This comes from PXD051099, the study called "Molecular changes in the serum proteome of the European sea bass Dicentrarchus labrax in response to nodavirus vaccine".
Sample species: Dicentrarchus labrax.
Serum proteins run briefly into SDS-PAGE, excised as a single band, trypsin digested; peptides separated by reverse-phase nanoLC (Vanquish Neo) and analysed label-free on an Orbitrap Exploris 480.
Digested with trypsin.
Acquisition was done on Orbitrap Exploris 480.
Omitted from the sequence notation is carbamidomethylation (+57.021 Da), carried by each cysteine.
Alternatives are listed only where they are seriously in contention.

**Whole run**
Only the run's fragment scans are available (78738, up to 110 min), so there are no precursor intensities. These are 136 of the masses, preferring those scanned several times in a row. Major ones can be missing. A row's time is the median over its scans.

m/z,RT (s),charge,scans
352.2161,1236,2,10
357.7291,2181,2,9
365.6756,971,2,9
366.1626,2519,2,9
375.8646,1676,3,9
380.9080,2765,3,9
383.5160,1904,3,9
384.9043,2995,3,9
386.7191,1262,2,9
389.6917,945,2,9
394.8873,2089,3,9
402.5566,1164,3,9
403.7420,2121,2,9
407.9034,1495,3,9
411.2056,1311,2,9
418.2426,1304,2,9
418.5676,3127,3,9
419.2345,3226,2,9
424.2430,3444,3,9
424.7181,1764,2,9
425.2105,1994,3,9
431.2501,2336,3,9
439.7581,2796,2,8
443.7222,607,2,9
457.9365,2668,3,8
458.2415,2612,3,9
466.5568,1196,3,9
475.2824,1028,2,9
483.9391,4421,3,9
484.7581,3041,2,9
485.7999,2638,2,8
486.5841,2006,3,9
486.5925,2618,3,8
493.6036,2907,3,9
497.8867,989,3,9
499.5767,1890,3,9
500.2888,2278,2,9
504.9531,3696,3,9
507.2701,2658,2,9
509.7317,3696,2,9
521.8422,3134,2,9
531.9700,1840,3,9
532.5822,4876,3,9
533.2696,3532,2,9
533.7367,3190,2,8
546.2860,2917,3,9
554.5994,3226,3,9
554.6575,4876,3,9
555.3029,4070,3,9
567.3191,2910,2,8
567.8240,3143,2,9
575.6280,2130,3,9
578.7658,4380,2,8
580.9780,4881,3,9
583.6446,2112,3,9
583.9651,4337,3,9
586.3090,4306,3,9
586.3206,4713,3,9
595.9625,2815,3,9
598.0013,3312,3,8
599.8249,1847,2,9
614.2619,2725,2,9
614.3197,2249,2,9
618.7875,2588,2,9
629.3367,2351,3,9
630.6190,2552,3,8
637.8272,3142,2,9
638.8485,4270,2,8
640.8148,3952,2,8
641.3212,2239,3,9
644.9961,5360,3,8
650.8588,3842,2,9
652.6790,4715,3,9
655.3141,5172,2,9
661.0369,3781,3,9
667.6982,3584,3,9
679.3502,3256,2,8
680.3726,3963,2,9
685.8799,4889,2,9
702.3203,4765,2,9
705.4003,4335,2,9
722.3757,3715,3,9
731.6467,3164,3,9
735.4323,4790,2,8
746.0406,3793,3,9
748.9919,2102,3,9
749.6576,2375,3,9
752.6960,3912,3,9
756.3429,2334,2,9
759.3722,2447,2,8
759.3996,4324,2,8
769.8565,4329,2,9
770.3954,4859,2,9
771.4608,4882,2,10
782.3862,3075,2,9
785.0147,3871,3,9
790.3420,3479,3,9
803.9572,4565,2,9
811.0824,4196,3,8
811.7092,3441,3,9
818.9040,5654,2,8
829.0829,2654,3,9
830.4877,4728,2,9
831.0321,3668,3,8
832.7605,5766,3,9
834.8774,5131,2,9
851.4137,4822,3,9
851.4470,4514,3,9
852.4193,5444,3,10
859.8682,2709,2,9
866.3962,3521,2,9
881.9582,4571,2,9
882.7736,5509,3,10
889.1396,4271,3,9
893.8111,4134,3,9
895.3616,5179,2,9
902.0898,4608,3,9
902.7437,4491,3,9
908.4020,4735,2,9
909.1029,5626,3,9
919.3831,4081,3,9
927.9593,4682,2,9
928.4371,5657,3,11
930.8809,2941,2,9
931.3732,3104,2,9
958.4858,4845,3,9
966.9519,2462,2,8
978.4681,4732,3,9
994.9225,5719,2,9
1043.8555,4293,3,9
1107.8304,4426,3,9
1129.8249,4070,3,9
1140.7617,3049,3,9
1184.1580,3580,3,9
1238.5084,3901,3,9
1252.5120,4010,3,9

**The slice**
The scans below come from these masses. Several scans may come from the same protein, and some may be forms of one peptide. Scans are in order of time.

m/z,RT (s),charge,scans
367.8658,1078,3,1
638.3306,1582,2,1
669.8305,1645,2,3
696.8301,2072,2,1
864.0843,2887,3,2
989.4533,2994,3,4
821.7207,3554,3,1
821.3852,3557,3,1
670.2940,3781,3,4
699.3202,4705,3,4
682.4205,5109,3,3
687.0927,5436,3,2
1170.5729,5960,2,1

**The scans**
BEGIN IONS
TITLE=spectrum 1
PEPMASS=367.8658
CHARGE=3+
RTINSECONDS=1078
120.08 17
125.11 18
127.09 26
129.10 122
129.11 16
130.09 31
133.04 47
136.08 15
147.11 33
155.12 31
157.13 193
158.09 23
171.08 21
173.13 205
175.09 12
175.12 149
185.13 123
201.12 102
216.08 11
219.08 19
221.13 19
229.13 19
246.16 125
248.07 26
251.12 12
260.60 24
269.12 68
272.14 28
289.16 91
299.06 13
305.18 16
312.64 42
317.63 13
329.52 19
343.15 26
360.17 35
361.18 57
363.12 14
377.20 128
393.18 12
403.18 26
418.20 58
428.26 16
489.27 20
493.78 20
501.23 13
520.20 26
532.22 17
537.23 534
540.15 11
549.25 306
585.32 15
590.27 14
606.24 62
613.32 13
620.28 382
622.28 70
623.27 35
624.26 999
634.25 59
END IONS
Assignment: DMRPLKDAR - highly likely, 90%
Annotation: y1 = 175.12, y2 = 246.16, y3 = 361.18, b3 = 403.18, y1-NH3 = 158.09, y8²⁺ = 493.78, y4 = 489.27, y2-NH3 = 229.13, y8³⁺ = 329.52, a2 = 219.08, y7²⁺ = 428.26, Imm-R = 129.11, b5 = 613.32

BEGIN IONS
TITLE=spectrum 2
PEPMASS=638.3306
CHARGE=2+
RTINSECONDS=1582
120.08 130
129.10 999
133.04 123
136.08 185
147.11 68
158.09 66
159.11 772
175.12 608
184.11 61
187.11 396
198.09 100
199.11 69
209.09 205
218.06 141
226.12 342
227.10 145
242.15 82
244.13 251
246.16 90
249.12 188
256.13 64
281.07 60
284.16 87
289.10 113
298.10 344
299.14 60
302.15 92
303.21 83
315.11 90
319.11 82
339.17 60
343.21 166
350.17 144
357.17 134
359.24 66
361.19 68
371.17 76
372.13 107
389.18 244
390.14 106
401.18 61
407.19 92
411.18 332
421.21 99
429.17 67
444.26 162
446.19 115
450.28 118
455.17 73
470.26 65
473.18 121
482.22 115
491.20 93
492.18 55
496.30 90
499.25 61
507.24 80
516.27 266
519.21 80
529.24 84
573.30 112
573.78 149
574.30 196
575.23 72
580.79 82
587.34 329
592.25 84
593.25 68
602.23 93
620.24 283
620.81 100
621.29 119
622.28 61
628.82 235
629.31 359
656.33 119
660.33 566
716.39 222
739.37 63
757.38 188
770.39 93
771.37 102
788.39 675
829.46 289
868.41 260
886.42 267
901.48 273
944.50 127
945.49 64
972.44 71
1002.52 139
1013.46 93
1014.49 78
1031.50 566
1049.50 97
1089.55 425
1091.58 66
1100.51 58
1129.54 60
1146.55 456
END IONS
Assignment: SVSTLQSETPAR - almost certain, 99%
Annotation: a2 = 159.11, y7 = 788.39, y1 = 175.12, y6 = 660.33, y10 = 1089.55, b2 = 187.11, y8 = 901.48, y3 = 343.21, y4 = 444.26, y9 = 1002.52, b4-H2O = 357.17, int(QSET) = 446.19, y5 = 573.30, y7-H2O = 770.39, y2 = 246.16, y1-NH3 = 158.09, b5-H2O = 470.26, b3-H2O = 256.13

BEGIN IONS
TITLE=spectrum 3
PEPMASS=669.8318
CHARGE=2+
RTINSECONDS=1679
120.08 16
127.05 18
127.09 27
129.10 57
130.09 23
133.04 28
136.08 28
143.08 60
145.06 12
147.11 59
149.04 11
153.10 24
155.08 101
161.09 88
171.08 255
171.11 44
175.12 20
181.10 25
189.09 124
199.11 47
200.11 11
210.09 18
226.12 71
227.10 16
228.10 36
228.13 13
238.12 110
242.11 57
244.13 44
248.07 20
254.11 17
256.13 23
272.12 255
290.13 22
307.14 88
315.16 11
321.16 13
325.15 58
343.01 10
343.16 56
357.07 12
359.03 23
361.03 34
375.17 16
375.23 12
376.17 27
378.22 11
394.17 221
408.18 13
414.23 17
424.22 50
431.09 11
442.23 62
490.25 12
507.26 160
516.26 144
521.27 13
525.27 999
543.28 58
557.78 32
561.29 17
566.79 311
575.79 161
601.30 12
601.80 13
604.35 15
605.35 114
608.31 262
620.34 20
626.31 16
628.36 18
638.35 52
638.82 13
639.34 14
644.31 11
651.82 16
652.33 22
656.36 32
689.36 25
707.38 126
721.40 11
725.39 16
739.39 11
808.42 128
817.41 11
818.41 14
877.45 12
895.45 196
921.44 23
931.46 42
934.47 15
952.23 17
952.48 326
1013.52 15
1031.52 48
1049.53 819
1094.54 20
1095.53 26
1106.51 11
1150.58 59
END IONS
Assignment: TSTPGSTVTISCK - almost certain, 99%
Annotation: y10²⁺ = 525.27, y10 = 1049.53, y9 = 952.48, y11-H2O²⁺ = 566.79, y5 = 608.31, b2-H2O = 171.08, b3-H2O = 272.12, y3 = 394.17, y8 = 895.45, y11²⁺ = 575.79, y4 = 507.26, y10-H2O²⁺ = 516.26, y7 = 808.42, y6 = 707.38, b2 = 189.09, int(TPG-H2O) = 238.12, int(PG) = 155.08, y2 = 307.14, a2 = 161.09, int(PGSTV) = 442.23, y1 = 147.11, y11 = 1150.58, int(PGSTVT) = 543.28, int(PGS) = 242.11, y1-H2O = 129.10, int(STPG) = 343.16, y10-H2O = 1031.52, int(TP) = 199.11, int(TP-CO) = 171.11, Imm-C(cam) = 133.04, int(PG-CO) = 127.09, y3-H2O = 376.17, y6-H2O = 689.36, int(TP-H2O) = 181.10, int(TPG) = 256.13, y1-NH3 = 130.09, b3 = 290.13, int(SC) = 248.07, y9-H2O = 934.47, y8-H2O = 877.45
Likely co-fragmented peptide: GSVYNQQADSIR, charge 2, m/z 669.33; its peaks: b2 = 145.06, y1 = 175.12, b3 = 244.13, y3 = 375.23, y7 = 817.41, y8 = 931.46

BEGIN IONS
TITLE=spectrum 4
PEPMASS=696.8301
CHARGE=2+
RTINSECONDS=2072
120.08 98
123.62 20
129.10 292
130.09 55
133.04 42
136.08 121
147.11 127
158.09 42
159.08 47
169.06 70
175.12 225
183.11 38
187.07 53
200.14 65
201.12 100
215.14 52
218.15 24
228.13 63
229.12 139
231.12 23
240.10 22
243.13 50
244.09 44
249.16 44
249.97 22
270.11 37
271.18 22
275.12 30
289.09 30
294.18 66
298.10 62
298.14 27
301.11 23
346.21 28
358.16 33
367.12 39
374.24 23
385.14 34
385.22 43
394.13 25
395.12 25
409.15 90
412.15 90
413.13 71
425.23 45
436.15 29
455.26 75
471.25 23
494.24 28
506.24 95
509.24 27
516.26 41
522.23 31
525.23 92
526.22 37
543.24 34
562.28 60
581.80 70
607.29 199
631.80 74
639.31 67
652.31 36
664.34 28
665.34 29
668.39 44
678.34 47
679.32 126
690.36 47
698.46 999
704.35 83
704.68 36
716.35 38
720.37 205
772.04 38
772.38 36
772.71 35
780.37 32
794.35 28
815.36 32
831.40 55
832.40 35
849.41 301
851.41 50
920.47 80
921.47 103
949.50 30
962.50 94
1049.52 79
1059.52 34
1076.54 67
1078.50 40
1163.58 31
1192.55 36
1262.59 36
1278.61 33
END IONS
Assignment: EGENLELTCQAK as its M+1 isotope - almost certain, 99%
Annotation: y7 = 849.41, y1-H2O = 129.10, y6 = 720.37, y5 = 607.29, y1 = 147.11, y2-NH3 = 201.12, y4 = 506.24, y8 = 962.50, b5-H2O = 525.23, b4-H2O = 412.15, y11²⁺ = 631.80, b4-NH3 = 413.13, b2-H2O = 169.06, y9 = 1076.54, y2-H2O = 200.14, b3-H2O = 298.10, y1-NH3 = 130.09, y7-H2O = 831.40, b2 = 187.07, a2 = 159.08, Imm-C(cam) = 133.04, y11 = 1262.59, y7-NH3 = 832.40, y9-NH3 = 1059.52, b5 = 543.24, y3 = 346.21, y2 = 218.15, int(GEN) = 301.11

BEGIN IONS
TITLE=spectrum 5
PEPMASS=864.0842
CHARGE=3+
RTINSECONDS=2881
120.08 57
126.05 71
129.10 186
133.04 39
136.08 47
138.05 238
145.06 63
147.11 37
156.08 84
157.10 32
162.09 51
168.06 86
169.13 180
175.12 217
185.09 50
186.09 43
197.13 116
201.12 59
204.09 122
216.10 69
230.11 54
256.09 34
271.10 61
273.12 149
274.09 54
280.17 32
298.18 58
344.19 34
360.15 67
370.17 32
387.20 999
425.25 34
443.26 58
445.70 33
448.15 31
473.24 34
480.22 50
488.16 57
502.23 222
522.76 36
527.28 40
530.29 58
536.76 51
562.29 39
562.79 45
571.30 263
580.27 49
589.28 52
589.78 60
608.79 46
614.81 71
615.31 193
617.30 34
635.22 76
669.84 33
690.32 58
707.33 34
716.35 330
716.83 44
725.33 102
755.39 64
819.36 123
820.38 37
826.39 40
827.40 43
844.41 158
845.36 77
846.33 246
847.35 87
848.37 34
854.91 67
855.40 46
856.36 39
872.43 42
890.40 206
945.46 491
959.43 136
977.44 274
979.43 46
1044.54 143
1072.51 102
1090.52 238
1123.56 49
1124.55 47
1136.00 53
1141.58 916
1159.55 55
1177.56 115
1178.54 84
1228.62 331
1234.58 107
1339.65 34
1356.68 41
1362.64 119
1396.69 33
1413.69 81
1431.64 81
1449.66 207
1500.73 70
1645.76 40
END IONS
Assignment: KAGSVSCEASLSGQSPVTQTLDPDR - almost certain, 99%
Annotation: y3 = 387.20, y10 = 1141.58, y8 = 945.46, y11 = 1228.62, y6 = 716.35, b10 = 977.44, y10²⁺ = 571.30, b11 = 1090.52, y4 = 502.23, y1 = 175.12, b15 = 1449.66, b9 = 890.40, y5 = 615.31, int(PV-CO) = 169.13, y7 = 844.41, y2-NH3 = 273.12, y9 = 1044.54, b10-H2O = 959.43, b8 = 819.36, b14 = 1362.64, int(PV) = 197.13, b12 = 1177.56, b13 = 1234.58, b15²⁺ = 725.33, b11-H2O = 1072.51, b15-H2O = 1431.64, y13 = 1413.69, y11²⁺ = 614.81, y14 = 1500.73, int(QS) = 216.10, int(SGQS) = 360.15, int(GS) = 145.06, b12²⁺ 13C = 589.78, int(SL) = 201.12, int(PVT) = 298.18, b5 = 443.26, b6 = 530.29, b7 = 690.32, b12-H2O = 1159.55, int(TQ) = 230.11, b12²⁺ = 589.28, b11-H2O²⁺ = 536.76, b10-H2O²⁺ = 480.22, int(SP) = 185.09, y10-H2O = 1123.56, b12-H2O²⁺ = 580.27, y10-NH3 = 1124.55, b13-H2O²⁺ = 608.79, y10-NH3²⁺ = 562.79, b15-NH3²⁺ = 716.83, y7-NH3 = 827.40, y12 = 1356.68, int(PVTQT) = 527.28, b17 = 1645.76, y7-H2O = 826.39, Imm-C(cam) = 133.04, y10-H2O²⁺ = 562.29, y9²⁺ = 522.76, y12-NH3 = 1339.65, b5-H2O = 425.25, y8²⁺ = 473.24, b4 = 344.19, y13-NH3 = 1396.69, y12-H2O²⁺ = 669.84, b9²⁺ = 445.70, y3-NH3 = 370.17, int(PVT-H2O) = 280.17, int(SP-CO) = 157.10, int(SCEA) = 448.15

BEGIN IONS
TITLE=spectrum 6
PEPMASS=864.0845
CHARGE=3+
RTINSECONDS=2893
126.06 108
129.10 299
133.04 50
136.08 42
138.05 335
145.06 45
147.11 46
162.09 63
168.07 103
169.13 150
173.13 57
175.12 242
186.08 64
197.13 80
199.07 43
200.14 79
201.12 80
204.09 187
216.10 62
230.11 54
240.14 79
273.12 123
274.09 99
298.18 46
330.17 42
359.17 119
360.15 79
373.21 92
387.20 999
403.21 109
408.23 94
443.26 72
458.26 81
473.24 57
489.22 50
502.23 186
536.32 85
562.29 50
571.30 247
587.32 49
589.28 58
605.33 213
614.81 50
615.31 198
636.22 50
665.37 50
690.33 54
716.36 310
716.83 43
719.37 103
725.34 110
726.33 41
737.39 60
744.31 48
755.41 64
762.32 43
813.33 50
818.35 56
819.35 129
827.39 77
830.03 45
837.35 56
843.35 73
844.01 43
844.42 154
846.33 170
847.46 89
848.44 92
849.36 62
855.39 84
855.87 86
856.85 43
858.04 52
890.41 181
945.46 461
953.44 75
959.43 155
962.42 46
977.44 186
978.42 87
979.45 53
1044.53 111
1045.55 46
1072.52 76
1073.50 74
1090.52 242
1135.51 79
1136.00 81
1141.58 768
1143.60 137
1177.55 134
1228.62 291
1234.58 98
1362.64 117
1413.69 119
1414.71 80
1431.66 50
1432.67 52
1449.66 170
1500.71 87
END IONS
Same precursor as scan 5 and at about the same time. Shared peaks include that scan's y8, y8²⁺, y9, y10, y10²⁺, y11, y11²⁺ and y13.
Assignment: KAGSVSCEASLSGQSPVTQTLDPDR - almost certain, 99%
Annotation: y3 = 387.20, y10 = 1141.58, y8 = 945.46, y6 = 716.36, y11 = 1228.62, y10²⁺ = 571.30, y1 = 175.12, b11 = 1090.52, y5 = 615.31, y4 = 502.23, b10 = 977.44, b9 = 890.41, b15 = 1449.66, b10-H2O = 959.43, y7 = 844.42, int(PV-CO) = 169.13, b12 = 1177.55, y2-NH3 = 273.12, y13 = 1413.69, b14 = 1362.64, y9 = 1044.53, b15²⁺ = 725.34, b13 = 1234.58, int(PV) = 197.13, int(SL) = 201.12, b3-NH3 = 240.14, b2 = 200.14, y7-NH3 = 827.39, b11-H2O = 1072.52, b11-NH3 = 1073.50, b5 = 443.26, int(QS) = 216.10, b12²⁺ = 589.28, y8²⁺ = 473.24, int(SL-CO) = 173.13, b7 = 690.33, int(TQ) = 230.11, b15-H2O 13C = 1432.67, y11²⁺ = 614.81, Imm-C(cam) = 133.04, b10²⁺ = 489.22, b15-H2O = 1431.66, y10-H2O²⁺ = 562.29, int(PVT) = 298.18, int(GS) = 145.06, b15-NH3²⁺ = 716.83, int(TLD) = 330.17

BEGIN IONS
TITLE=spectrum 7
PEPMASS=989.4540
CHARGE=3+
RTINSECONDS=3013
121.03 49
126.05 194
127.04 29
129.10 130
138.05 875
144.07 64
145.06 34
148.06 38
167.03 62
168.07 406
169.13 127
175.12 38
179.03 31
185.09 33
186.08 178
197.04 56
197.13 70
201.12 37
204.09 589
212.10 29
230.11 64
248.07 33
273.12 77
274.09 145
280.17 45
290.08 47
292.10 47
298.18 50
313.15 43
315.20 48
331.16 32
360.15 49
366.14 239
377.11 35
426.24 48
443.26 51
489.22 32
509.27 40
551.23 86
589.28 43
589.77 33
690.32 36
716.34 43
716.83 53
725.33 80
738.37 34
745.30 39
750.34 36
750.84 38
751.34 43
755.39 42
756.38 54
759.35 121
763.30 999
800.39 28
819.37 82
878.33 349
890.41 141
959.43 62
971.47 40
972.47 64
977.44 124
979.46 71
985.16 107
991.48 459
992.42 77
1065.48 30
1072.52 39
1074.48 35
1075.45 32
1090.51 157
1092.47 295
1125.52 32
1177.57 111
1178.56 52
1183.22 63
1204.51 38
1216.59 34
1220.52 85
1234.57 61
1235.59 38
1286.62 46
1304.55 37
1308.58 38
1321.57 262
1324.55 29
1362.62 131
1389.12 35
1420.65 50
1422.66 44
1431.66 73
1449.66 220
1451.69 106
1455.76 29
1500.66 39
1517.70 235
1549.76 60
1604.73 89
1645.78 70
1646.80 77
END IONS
Against scan 6, the neutral mass is about 376.11 Da heavier. The peaks in common include scan 6's b10²⁺, b11, b12, b12²⁺, b13, b14, b15 and b15²⁺. Moved by the same mass: scan 6's y1 to 551.23 (y4 here), y3 to 763.30 (y6 here), y4 to 878.33 (y7 here), y6 to 1092.47 (y9 here), y7 to 1220.52 (y10 here).
Assignment: KAGSVSCEASLSGQSPVTQTLDPDRCSE - almost certain, 99%
Annotation: y6 = 763.30, y7 = 878.33, y9 = 1092.47, y11 = 1321.57, y13 = 1517.70, b15 = 1449.66, b11 = 1090.51, b9 = 890.41, b14 = 1362.62, int(PV-CO) = 169.13, b10 = 977.44, y13²⁺ = 759.35, b12 = 1177.57, y14 = 1604.73, y4 = 551.23, y10 = 1220.52, b8 = 819.37, b15²⁺ = 725.33, b17 13C = 1646.80, int(SGQ) = 273.12, b15-H2O = 1431.66, b20-H2O²⁺ = 979.46, int(PV) = 197.13, b17 = 1645.78, int(TQ) = 230.11, b10-H2O = 959.43, b13 = 1234.57, b15-NH3²⁺ = 716.83, b5 = 443.26, int(PVT) = 298.18, y12 = 1420.65, int(SGQS) = 360.15, b5-NH3 = 426.24, b25²⁺ = 1286.62, int(PVT-H2O) = 280.17, y13-NH3²⁺ 13C = 751.34, b12²⁺ = 589.28, b15-H2O²⁺ = 716.34, int(QSP) = 313.15, b11-H2O = 1072.52, y6-H2O = 745.30, y13-NH3 = 1500.66, y1 = 148.06, y13-NH3²⁺ = 750.84, y11-NH3 = 1304.55, int(SL) = 201.12, y13-H2O²⁺ = 750.34, b7 = 690.32, y3-H2O = 377.11, int(GS) = 145.06, int(SP) = 185.09, int(SC) = 248.07, b10²⁺ = 489.22, y9-NH3 = 1075.45, int(TQT) = 331.16, y20-H2O²⁺ = 1065.48, int(TQ-H2O) = 212.10

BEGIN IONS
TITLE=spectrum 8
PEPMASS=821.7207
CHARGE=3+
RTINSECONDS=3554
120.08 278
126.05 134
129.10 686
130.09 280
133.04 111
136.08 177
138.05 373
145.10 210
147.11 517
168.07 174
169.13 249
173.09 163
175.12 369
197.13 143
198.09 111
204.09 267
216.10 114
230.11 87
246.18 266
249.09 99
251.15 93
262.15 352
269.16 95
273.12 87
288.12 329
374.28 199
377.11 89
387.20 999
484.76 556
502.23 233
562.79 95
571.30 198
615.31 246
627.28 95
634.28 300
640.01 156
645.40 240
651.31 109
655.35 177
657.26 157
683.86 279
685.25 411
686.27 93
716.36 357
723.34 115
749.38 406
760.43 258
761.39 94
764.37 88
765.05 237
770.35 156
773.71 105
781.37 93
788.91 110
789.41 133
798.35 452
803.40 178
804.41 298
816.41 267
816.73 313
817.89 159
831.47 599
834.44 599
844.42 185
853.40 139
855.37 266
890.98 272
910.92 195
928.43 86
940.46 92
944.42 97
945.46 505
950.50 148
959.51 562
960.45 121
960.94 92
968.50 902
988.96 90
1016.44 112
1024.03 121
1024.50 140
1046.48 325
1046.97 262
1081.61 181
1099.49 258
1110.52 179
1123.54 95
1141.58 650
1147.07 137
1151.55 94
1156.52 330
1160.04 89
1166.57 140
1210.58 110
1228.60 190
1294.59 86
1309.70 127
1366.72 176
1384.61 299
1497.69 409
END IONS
Assignment: AGSVSCEASLSGQSPVTQTLDPDR as its M+1 isotope - highly likely, 90%
Annotation: y3 = 387.20, y10 = 1141.58, y8 = 945.46, y1 = 175.12, y6 = 716.36, y5 = 615.31, y4 = 502.23, y10²⁺ = 571.30, y11 = 1228.60, y7 = 844.42, b3 = 216.10, Imm-C(cam) = 133.04, b3-H2O = 198.09, b10-H2O = 944.42, y10-NH3²⁺ = 562.79, y2-NH3 = 273.12, y8-NH3 = 928.43

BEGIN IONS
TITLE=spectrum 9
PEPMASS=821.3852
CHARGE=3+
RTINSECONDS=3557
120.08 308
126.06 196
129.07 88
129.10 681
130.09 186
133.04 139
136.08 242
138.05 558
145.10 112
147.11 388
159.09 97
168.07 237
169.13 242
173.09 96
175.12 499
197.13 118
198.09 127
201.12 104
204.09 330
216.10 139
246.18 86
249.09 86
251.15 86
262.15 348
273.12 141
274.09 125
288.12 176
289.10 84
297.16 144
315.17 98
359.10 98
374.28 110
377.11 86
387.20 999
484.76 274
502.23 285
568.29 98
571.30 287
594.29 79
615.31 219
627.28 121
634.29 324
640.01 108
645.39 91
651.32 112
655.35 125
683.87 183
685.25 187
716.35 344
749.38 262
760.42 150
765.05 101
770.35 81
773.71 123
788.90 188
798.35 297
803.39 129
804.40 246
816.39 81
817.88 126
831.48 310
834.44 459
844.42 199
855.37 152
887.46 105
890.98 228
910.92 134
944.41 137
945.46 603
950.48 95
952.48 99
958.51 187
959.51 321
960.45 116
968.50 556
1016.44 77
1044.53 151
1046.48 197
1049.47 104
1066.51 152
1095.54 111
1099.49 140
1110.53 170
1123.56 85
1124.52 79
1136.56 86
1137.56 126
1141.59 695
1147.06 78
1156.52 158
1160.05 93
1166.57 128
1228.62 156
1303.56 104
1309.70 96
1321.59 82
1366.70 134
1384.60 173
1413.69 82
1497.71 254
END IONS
Against scan 5, this peptide measures about 128.10 Da lighter. Recurring here: scan 5's y6, y7, y8, y9, y10, y10²⁺, y11 and y13. Moved by the same mass: that scan's b4 to 216.10 (b3 here), b5 to 315.17 (b4 here), b12 to 1049.47 (b11 here).
Assignment: AGSVSCEASLSGQSPVTQTLDPDR - almost certain, 99%
Annotation: y3 = 387.20, y10 = 1141.59, y8 = 945.46, y1 = 175.12, y6 = 716.35, y10²⁺ = 571.30, y4 = 502.23, y5 = 615.31, y7 = 844.42, int(EAS) = 288.12, y11 = 1228.62, y9 = 1044.53, b4-H2O = 297.16, y2-NH3 = 273.12, b3 = 216.10, Imm-C(cam) = 133.04, b10-H2O = 944.41, b3-H2O = 198.09, b14-H2O = 1303.56, b11 = 1049.47, b4 = 315.17, int(SCE-H2O) = 359.10, b2 = 129.07, int(SCE) = 377.11, y13 = 1413.69

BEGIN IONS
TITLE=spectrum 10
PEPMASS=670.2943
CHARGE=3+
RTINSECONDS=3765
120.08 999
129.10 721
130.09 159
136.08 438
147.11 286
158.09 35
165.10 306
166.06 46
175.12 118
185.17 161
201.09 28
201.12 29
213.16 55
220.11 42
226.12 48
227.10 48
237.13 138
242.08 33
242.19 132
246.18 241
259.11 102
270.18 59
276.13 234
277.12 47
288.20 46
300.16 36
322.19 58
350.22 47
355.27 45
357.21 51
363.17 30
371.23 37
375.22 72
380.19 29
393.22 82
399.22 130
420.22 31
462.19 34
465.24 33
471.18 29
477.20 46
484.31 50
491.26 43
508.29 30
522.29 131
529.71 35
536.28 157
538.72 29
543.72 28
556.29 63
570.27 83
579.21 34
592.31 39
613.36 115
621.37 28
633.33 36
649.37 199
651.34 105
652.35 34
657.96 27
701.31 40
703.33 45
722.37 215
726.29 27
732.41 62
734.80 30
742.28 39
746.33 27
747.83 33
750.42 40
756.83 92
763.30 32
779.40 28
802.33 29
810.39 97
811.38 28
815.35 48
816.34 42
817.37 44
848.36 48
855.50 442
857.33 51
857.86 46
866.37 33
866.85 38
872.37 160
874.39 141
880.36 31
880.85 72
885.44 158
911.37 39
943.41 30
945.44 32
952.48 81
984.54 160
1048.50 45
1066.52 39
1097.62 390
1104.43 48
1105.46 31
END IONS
Assignment: no confident match
Seems to contain ions of: VHLDAITSDNAGNM(ox)YAFR, charge 3, m/z 670.98; its peaks: y1 = 175.12, b2 = 237.13, y2 = 322.19, b3 = 350.22, y3 = 393.22, b4 = 465.24, b5 = 536.28, b6 = 649.37, y5 = 703.33, y6 = 817.37, y7 = 874.39, b9 = 952.48, b10 = 1066.52

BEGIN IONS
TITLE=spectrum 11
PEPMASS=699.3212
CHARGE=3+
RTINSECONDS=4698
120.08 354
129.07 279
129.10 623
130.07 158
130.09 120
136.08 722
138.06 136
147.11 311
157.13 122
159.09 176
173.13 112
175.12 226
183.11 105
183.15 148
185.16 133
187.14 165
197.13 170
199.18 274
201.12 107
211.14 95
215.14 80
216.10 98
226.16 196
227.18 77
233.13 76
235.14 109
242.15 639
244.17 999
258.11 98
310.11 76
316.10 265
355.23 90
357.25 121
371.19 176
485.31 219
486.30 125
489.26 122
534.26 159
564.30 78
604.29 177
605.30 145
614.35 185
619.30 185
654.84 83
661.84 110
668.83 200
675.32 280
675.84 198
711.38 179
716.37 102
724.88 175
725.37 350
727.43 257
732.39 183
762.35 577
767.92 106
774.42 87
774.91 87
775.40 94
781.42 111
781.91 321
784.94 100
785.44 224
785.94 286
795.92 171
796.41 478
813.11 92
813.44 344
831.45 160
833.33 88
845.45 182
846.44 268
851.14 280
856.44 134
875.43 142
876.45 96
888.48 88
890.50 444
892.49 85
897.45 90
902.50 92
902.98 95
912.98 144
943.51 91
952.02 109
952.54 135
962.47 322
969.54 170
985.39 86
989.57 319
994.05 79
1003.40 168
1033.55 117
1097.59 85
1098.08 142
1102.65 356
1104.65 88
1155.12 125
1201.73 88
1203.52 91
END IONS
Assignment: DGHYSWSSTLSLSADQWR - more likely than not, 80% or DGHYSWSSTLSISADQWR - less likely, 20%
Mass alone cannot separate the I and L versions.
Annotation (top candidate): Imm-Y = 136.08, y6 = 762.35, y8 = 962.47, y5 = 675.32, y1 = 175.12, y12²⁺ = 675.84, y4 = 604.29, Imm-W = 159.09, b9-H2O = 1003.40, y7 = 875.43, y3 = 489.26, b11-H2O = 1203.52, b7 = 833.33, b3 = 310.11

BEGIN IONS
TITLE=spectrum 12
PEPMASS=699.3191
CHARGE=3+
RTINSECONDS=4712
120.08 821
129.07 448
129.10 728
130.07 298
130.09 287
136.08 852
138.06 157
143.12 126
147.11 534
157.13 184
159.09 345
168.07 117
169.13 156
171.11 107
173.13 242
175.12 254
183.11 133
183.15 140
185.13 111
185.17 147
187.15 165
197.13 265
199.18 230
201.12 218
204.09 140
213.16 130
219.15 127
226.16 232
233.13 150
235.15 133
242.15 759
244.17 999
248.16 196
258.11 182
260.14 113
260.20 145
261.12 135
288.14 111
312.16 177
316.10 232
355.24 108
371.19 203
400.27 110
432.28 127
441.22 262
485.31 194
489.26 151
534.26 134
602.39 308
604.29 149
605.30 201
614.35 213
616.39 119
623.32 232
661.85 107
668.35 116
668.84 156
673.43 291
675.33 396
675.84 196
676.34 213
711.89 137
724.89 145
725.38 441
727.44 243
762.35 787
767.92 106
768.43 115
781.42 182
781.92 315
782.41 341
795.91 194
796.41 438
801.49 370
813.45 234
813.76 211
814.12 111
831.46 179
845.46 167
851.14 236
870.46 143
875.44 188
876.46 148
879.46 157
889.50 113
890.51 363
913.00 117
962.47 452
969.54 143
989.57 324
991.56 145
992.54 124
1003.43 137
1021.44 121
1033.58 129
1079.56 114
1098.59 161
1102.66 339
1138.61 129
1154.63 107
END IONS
Assignment: DGHYSWSSTLSLSADQWR - more likely than not, 70% or DGHYSWSSTLSISADQWR - less likely, 15%
Mass alone cannot separate the I and L versions.
Annotation (top candidate): Imm-Y = 136.08, y6 = 762.35, y8 = 962.47, y5 = 675.33, Imm-W = 159.09, y1 = 175.12, y11-H2O²⁺ = 623.32, y12²⁺ 13C = 676.34, y12²⁺ = 675.84, y7 = 875.44, y3 = 489.26, y4 = 604.29

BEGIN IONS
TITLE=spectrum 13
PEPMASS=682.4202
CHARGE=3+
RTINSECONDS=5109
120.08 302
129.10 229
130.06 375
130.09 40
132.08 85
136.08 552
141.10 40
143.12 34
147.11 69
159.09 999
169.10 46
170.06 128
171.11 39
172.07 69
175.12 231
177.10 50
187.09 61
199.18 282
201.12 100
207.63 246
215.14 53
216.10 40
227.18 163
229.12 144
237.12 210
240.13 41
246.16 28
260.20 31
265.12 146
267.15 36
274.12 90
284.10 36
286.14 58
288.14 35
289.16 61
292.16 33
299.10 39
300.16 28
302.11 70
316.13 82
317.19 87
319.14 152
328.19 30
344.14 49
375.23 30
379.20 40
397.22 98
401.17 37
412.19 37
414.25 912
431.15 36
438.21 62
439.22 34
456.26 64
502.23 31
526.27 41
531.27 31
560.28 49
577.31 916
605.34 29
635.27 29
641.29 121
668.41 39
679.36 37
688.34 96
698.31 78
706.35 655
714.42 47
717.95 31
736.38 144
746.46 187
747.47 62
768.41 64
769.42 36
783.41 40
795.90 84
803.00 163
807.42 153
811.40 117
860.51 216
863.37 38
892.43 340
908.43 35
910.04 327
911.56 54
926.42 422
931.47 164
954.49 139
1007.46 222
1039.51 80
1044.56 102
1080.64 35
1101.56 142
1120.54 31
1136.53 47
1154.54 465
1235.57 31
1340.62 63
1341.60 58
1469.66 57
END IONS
Assignment: LIVDLGVVRPTLTVLPPSR - highly likely, 90%
Annotation: y17²⁺ = 910.04, a2 = 199.18, y1 = 175.12, y16²⁺ = 860.51, y14²⁺ = 746.46, y15²⁺ = 803.00, b2 = 227.18, y4 = 456.26, y6 = 668.41, y10 = 1080.64, y13²⁺ = 717.95
Likely co-fragmented peptide: KYSFDGLDLDWEYPAAR, charge 3, m/z 682.66; its peaks: y2 = 246.16, b2 = 292.16, y3 = 317.19, b3 = 379.20, y4 = 414.25, b4 = 526.27, y5 = 577.31, b5 = 641.29, b6 = 698.31, y6 = 706.35, b7 = 811.40, y7 = 892.43, b8 = 926.42, y8 = 1007.46, b9 = 1039.51, y9 = 1120.54, b10 = 1154.54, y10 = 1235.57, b11 = 1340.62, b12 = 1469.66

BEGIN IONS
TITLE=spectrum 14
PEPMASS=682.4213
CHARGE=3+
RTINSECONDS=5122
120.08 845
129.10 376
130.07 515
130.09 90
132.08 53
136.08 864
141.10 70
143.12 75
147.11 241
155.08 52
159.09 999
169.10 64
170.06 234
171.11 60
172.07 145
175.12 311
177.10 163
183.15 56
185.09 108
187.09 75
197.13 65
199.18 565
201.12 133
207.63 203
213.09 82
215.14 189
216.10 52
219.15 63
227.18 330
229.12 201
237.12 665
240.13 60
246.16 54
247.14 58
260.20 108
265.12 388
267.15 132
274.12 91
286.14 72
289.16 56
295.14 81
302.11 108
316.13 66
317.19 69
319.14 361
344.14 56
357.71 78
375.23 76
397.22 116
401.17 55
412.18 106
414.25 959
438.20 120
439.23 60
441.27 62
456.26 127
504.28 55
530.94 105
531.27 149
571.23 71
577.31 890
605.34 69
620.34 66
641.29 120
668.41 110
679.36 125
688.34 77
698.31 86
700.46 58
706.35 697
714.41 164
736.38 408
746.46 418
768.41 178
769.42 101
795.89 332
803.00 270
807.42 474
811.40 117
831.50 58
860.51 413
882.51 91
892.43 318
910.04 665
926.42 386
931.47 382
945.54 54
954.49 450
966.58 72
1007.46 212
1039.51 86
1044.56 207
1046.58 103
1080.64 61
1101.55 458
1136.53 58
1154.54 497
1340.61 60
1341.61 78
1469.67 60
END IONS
Same precursor as scan 13 and at about the same time. The peaks in common include scan 13's y1, y4, y6, y10, y14²⁺, y15²⁺, y16²⁺ and y17²⁺.
Assignment: LIVDLGVVRPTLTVLPPSR - almost certain, 99%
Annotation: y17²⁺ = 910.04, a2 = 199.18, y14²⁺ = 746.46, y16²⁺ = 860.51, b2 = 227.18, y1 = 175.12, y15²⁺ = 803.00, y4 = 456.26, y6 = 668.41, y18²⁺ = 966.58, b4 = 441.27, y10 = 1080.64, y4-NH3 = 439.23
Likely co-fragmented peptide: KYSFDGLDLDWEYPAAR, charge 3, m/z 682.66; its peaks: y2 = 246.16, y3 = 317.19, y4 = 414.25, y5 = 577.31, b5 = 641.29, b6 = 698.31, y6 = 706.35, b7 = 811.40, y7 = 892.43, b8 = 926.42, y8 = 1007.46, b9 = 1039.51, b10 = 1154.54, b12 = 1469.67

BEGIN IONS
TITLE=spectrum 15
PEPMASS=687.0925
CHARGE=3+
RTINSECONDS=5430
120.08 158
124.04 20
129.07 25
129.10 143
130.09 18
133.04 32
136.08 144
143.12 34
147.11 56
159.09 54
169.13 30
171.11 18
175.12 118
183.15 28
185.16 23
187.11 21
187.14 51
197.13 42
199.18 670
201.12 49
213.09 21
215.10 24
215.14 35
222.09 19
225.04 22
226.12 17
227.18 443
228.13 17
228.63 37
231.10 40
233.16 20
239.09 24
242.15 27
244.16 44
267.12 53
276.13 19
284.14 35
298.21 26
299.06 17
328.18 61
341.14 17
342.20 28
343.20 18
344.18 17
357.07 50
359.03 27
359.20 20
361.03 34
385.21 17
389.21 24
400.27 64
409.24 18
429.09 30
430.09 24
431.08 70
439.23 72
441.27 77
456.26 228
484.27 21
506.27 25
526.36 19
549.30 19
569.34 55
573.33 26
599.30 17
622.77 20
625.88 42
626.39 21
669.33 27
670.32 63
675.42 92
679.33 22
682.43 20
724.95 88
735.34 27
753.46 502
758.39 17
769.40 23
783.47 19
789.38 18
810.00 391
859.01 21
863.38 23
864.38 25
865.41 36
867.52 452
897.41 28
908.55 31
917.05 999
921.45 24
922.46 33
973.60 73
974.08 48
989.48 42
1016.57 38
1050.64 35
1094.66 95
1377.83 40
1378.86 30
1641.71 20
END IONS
Assignment: LIVDLGVVRPTLTLLPPSR - almost certain, 99%
Annotation: y17²⁺ = 917.05, a2 = 199.18, y14²⁺ = 753.46, y16²⁺ = 867.52, b2 = 227.18, y15²⁺ = 810.00, y4 = 456.26, y1 = 175.12, y10 = 1094.66, y12²⁺ = 675.42, y13²⁺ = 724.95, b4 = 441.27, y18²⁺ = 973.60, y4-NH3 = 439.23, int(IVD) = 328.18, y5 = 569.34, int(TL-CO) = 187.14, y11²⁺ = 625.88, int(TL-H2O) = 197.13, y4²⁺ = 228.63, int(TL) = 215.14, int(LG-CO) = 143.12, int(VD) = 215.10, int(VD-CO) = 187.11, y16-NH3²⁺ = 859.01, y3 = 359.20, y6 = 682.43, y7 = 783.47, int(LG) = 171.11, int(VDLG) = 385.21

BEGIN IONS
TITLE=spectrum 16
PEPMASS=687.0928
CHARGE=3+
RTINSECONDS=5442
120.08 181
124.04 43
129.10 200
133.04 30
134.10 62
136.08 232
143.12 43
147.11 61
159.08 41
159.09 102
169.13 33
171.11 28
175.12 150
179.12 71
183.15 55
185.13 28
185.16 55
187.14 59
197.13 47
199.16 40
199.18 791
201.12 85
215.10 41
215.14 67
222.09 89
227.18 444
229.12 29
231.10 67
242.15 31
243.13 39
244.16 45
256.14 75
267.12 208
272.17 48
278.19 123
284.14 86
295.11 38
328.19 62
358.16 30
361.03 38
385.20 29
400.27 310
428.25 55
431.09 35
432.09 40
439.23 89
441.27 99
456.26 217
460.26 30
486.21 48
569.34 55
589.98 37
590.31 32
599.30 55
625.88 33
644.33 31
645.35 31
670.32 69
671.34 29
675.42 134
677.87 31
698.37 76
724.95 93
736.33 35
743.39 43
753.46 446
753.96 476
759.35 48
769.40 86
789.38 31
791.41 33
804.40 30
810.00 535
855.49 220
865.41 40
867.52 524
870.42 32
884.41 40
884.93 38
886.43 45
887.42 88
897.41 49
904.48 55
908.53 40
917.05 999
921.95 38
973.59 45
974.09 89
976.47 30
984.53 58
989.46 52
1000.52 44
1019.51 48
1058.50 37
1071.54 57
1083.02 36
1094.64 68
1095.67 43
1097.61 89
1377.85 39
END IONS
Same precursor as scan 15 and at about the same time. The peaks in common include scan 15's y11²⁺, y12²⁺, y13²⁺, y14²⁺, y15²⁺, y16²⁺, y17²⁺ and y18²⁺.
Assignment: LIVDLGVVRPTLTLLPPSR - almost certain, 99%
Annotation: y17²⁺ = 917.05, a2 = 199.18, y15²⁺ = 810.00, y16²⁺ = 867.52, y14²⁺ 13C = 753.96, y14²⁺ = 753.46, b2 = 227.18, y4 = 456.26, y1 = 175.12, y12²⁺ = 675.42, b4 = 441.27, y13²⁺ = 724.95, y18²⁺ 13C = 974.09, y4-NH3 = 439.23, int(DL-CO) = 201.12, int(TL) = 215.14, int(IVD) = 328.19, int(TL-CO) = 187.14, y5 = 569.34, int(TL-H2O) = 197.13, y18²⁺ = 973.59, int(LG-CO) = 143.12, int(VD) = 215.10, y17-NH3²⁺ = 908.53, b13 = 1377.85, y11²⁺ = 625.88, int(DL) = 229.12, int(LG) = 171.11

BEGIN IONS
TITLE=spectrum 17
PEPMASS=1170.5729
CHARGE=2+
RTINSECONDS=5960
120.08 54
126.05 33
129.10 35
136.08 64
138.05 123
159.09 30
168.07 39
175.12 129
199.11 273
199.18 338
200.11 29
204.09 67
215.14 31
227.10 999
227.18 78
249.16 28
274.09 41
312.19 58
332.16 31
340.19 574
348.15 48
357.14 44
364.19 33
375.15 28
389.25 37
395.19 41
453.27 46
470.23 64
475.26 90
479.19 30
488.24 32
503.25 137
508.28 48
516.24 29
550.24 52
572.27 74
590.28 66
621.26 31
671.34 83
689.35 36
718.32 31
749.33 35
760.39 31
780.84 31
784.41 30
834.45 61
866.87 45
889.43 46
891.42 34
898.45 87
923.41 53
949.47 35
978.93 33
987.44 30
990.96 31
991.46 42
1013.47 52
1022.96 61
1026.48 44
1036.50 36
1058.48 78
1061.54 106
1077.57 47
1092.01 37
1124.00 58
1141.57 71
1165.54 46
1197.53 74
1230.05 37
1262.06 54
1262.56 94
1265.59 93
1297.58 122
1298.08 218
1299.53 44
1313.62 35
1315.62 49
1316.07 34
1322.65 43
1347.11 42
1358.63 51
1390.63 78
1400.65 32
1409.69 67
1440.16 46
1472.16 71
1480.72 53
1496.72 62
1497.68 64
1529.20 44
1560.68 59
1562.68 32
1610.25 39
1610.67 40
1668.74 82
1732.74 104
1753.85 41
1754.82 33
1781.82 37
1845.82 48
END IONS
Assignment: DSATLVCLASGGFPSTWSLGWK - highly likely, 90%
Annotation: y9 = 1061.54, y13 = 1409.69, b5-H2O = 470.23, Imm-F = 120.08, y14 = 1480.72, b14-H2O = 1358.63, b4-H2O = 357.14, y12 = 1322.65, y16 = 1753.85, y1-H2O = 129.10, b5 = 488.24, Imm-W = 159.09, b4 = 375.15
Likely co-fragmented peptide: LIPEIYSVAEFMAAQLGDCSGDKDNTFM(ox)TLR, charge 3, m/z 1170.22; its peaks: y1 = 175.12, b2 = 227.18, y3 = 389.25, b4 = 453.27, y7 = 898.45, y8 = 1013.47, y9 = 1141.57, y11 = 1313.62, y12 = 1400.65, y13 = 1560.68, y15 = 1732.74, y16 = 1845.82

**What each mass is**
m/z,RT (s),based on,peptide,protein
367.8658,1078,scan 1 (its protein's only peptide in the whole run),DMRPLKDAR,Cell adhesion molecule 1 (A0A8C4E7R9) (rests on one peptide)
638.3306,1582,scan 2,SVSTLQSETPAR,Ig-like domain-containing protein (A0A8P4GFV6)
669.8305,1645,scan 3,TSTPGSTVTISCK,Ig-like domain-containing protein (A0A8P4GFV6)
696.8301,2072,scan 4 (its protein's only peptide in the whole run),EGENLELTCQAK as its M+1 isotope,Cell adhesion molecule 1 (A0A8C4E7R9) (rests on one peptide)
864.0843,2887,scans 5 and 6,KAGSVSCEASLSGQSPVTQTLDPDR,Ig-like domain-containing protein (A0A8P4GFV6)
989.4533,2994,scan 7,KAGSVSCEASLSGQSPVTQTLDPDRCSE,Ig-like domain-containing protein (A0A8P4GFV6)
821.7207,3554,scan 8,AGSVSCEASLSGQSPVTQTLDPDR as its M+1 isotope,Ig-like domain-containing protein (A0A8P4GFV6)
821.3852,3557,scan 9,AGSVSCEASLSGQSPVTQTLDPDR,Ig-like domain-containing protein (A0A8P4GFV6)
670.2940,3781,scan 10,unlabelled,-
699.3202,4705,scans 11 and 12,DGHYSWSSTLSLSADQWR (I or L uncertain),Ig-like domain-containing protein (A0A8P4GFV6)
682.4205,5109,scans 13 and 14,LIVDLGVVRPTLTVLPPSR,Ig-like domain-containing protein (A0A8P4GFV6)
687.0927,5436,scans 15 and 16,LIVDLGVVRPTLTLLPPSR,a variant or close relative of Ig-like domain-containing protein (A0A8P4GFV6)
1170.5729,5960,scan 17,DSATLVCLASGGFPSTWSLGWK,a variant or close relative of Ig-like domain-containing protein (A0A8P4GFV6)

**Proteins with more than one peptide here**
- Scans 1 and 4: 2 peptides of Cell adhesion molecule 1 (A0A8C4E7R9). These scans cover residues 52-60 and 222-233 of its 417 residues.
- Scans 2, 3, 5, 6, 7, 8, 9, 11, 12, 13, 14, 15, 16 and 17: 9 peptides of Ig-like domain-containing protein (A0A8P4GFV6) or of its close relatives.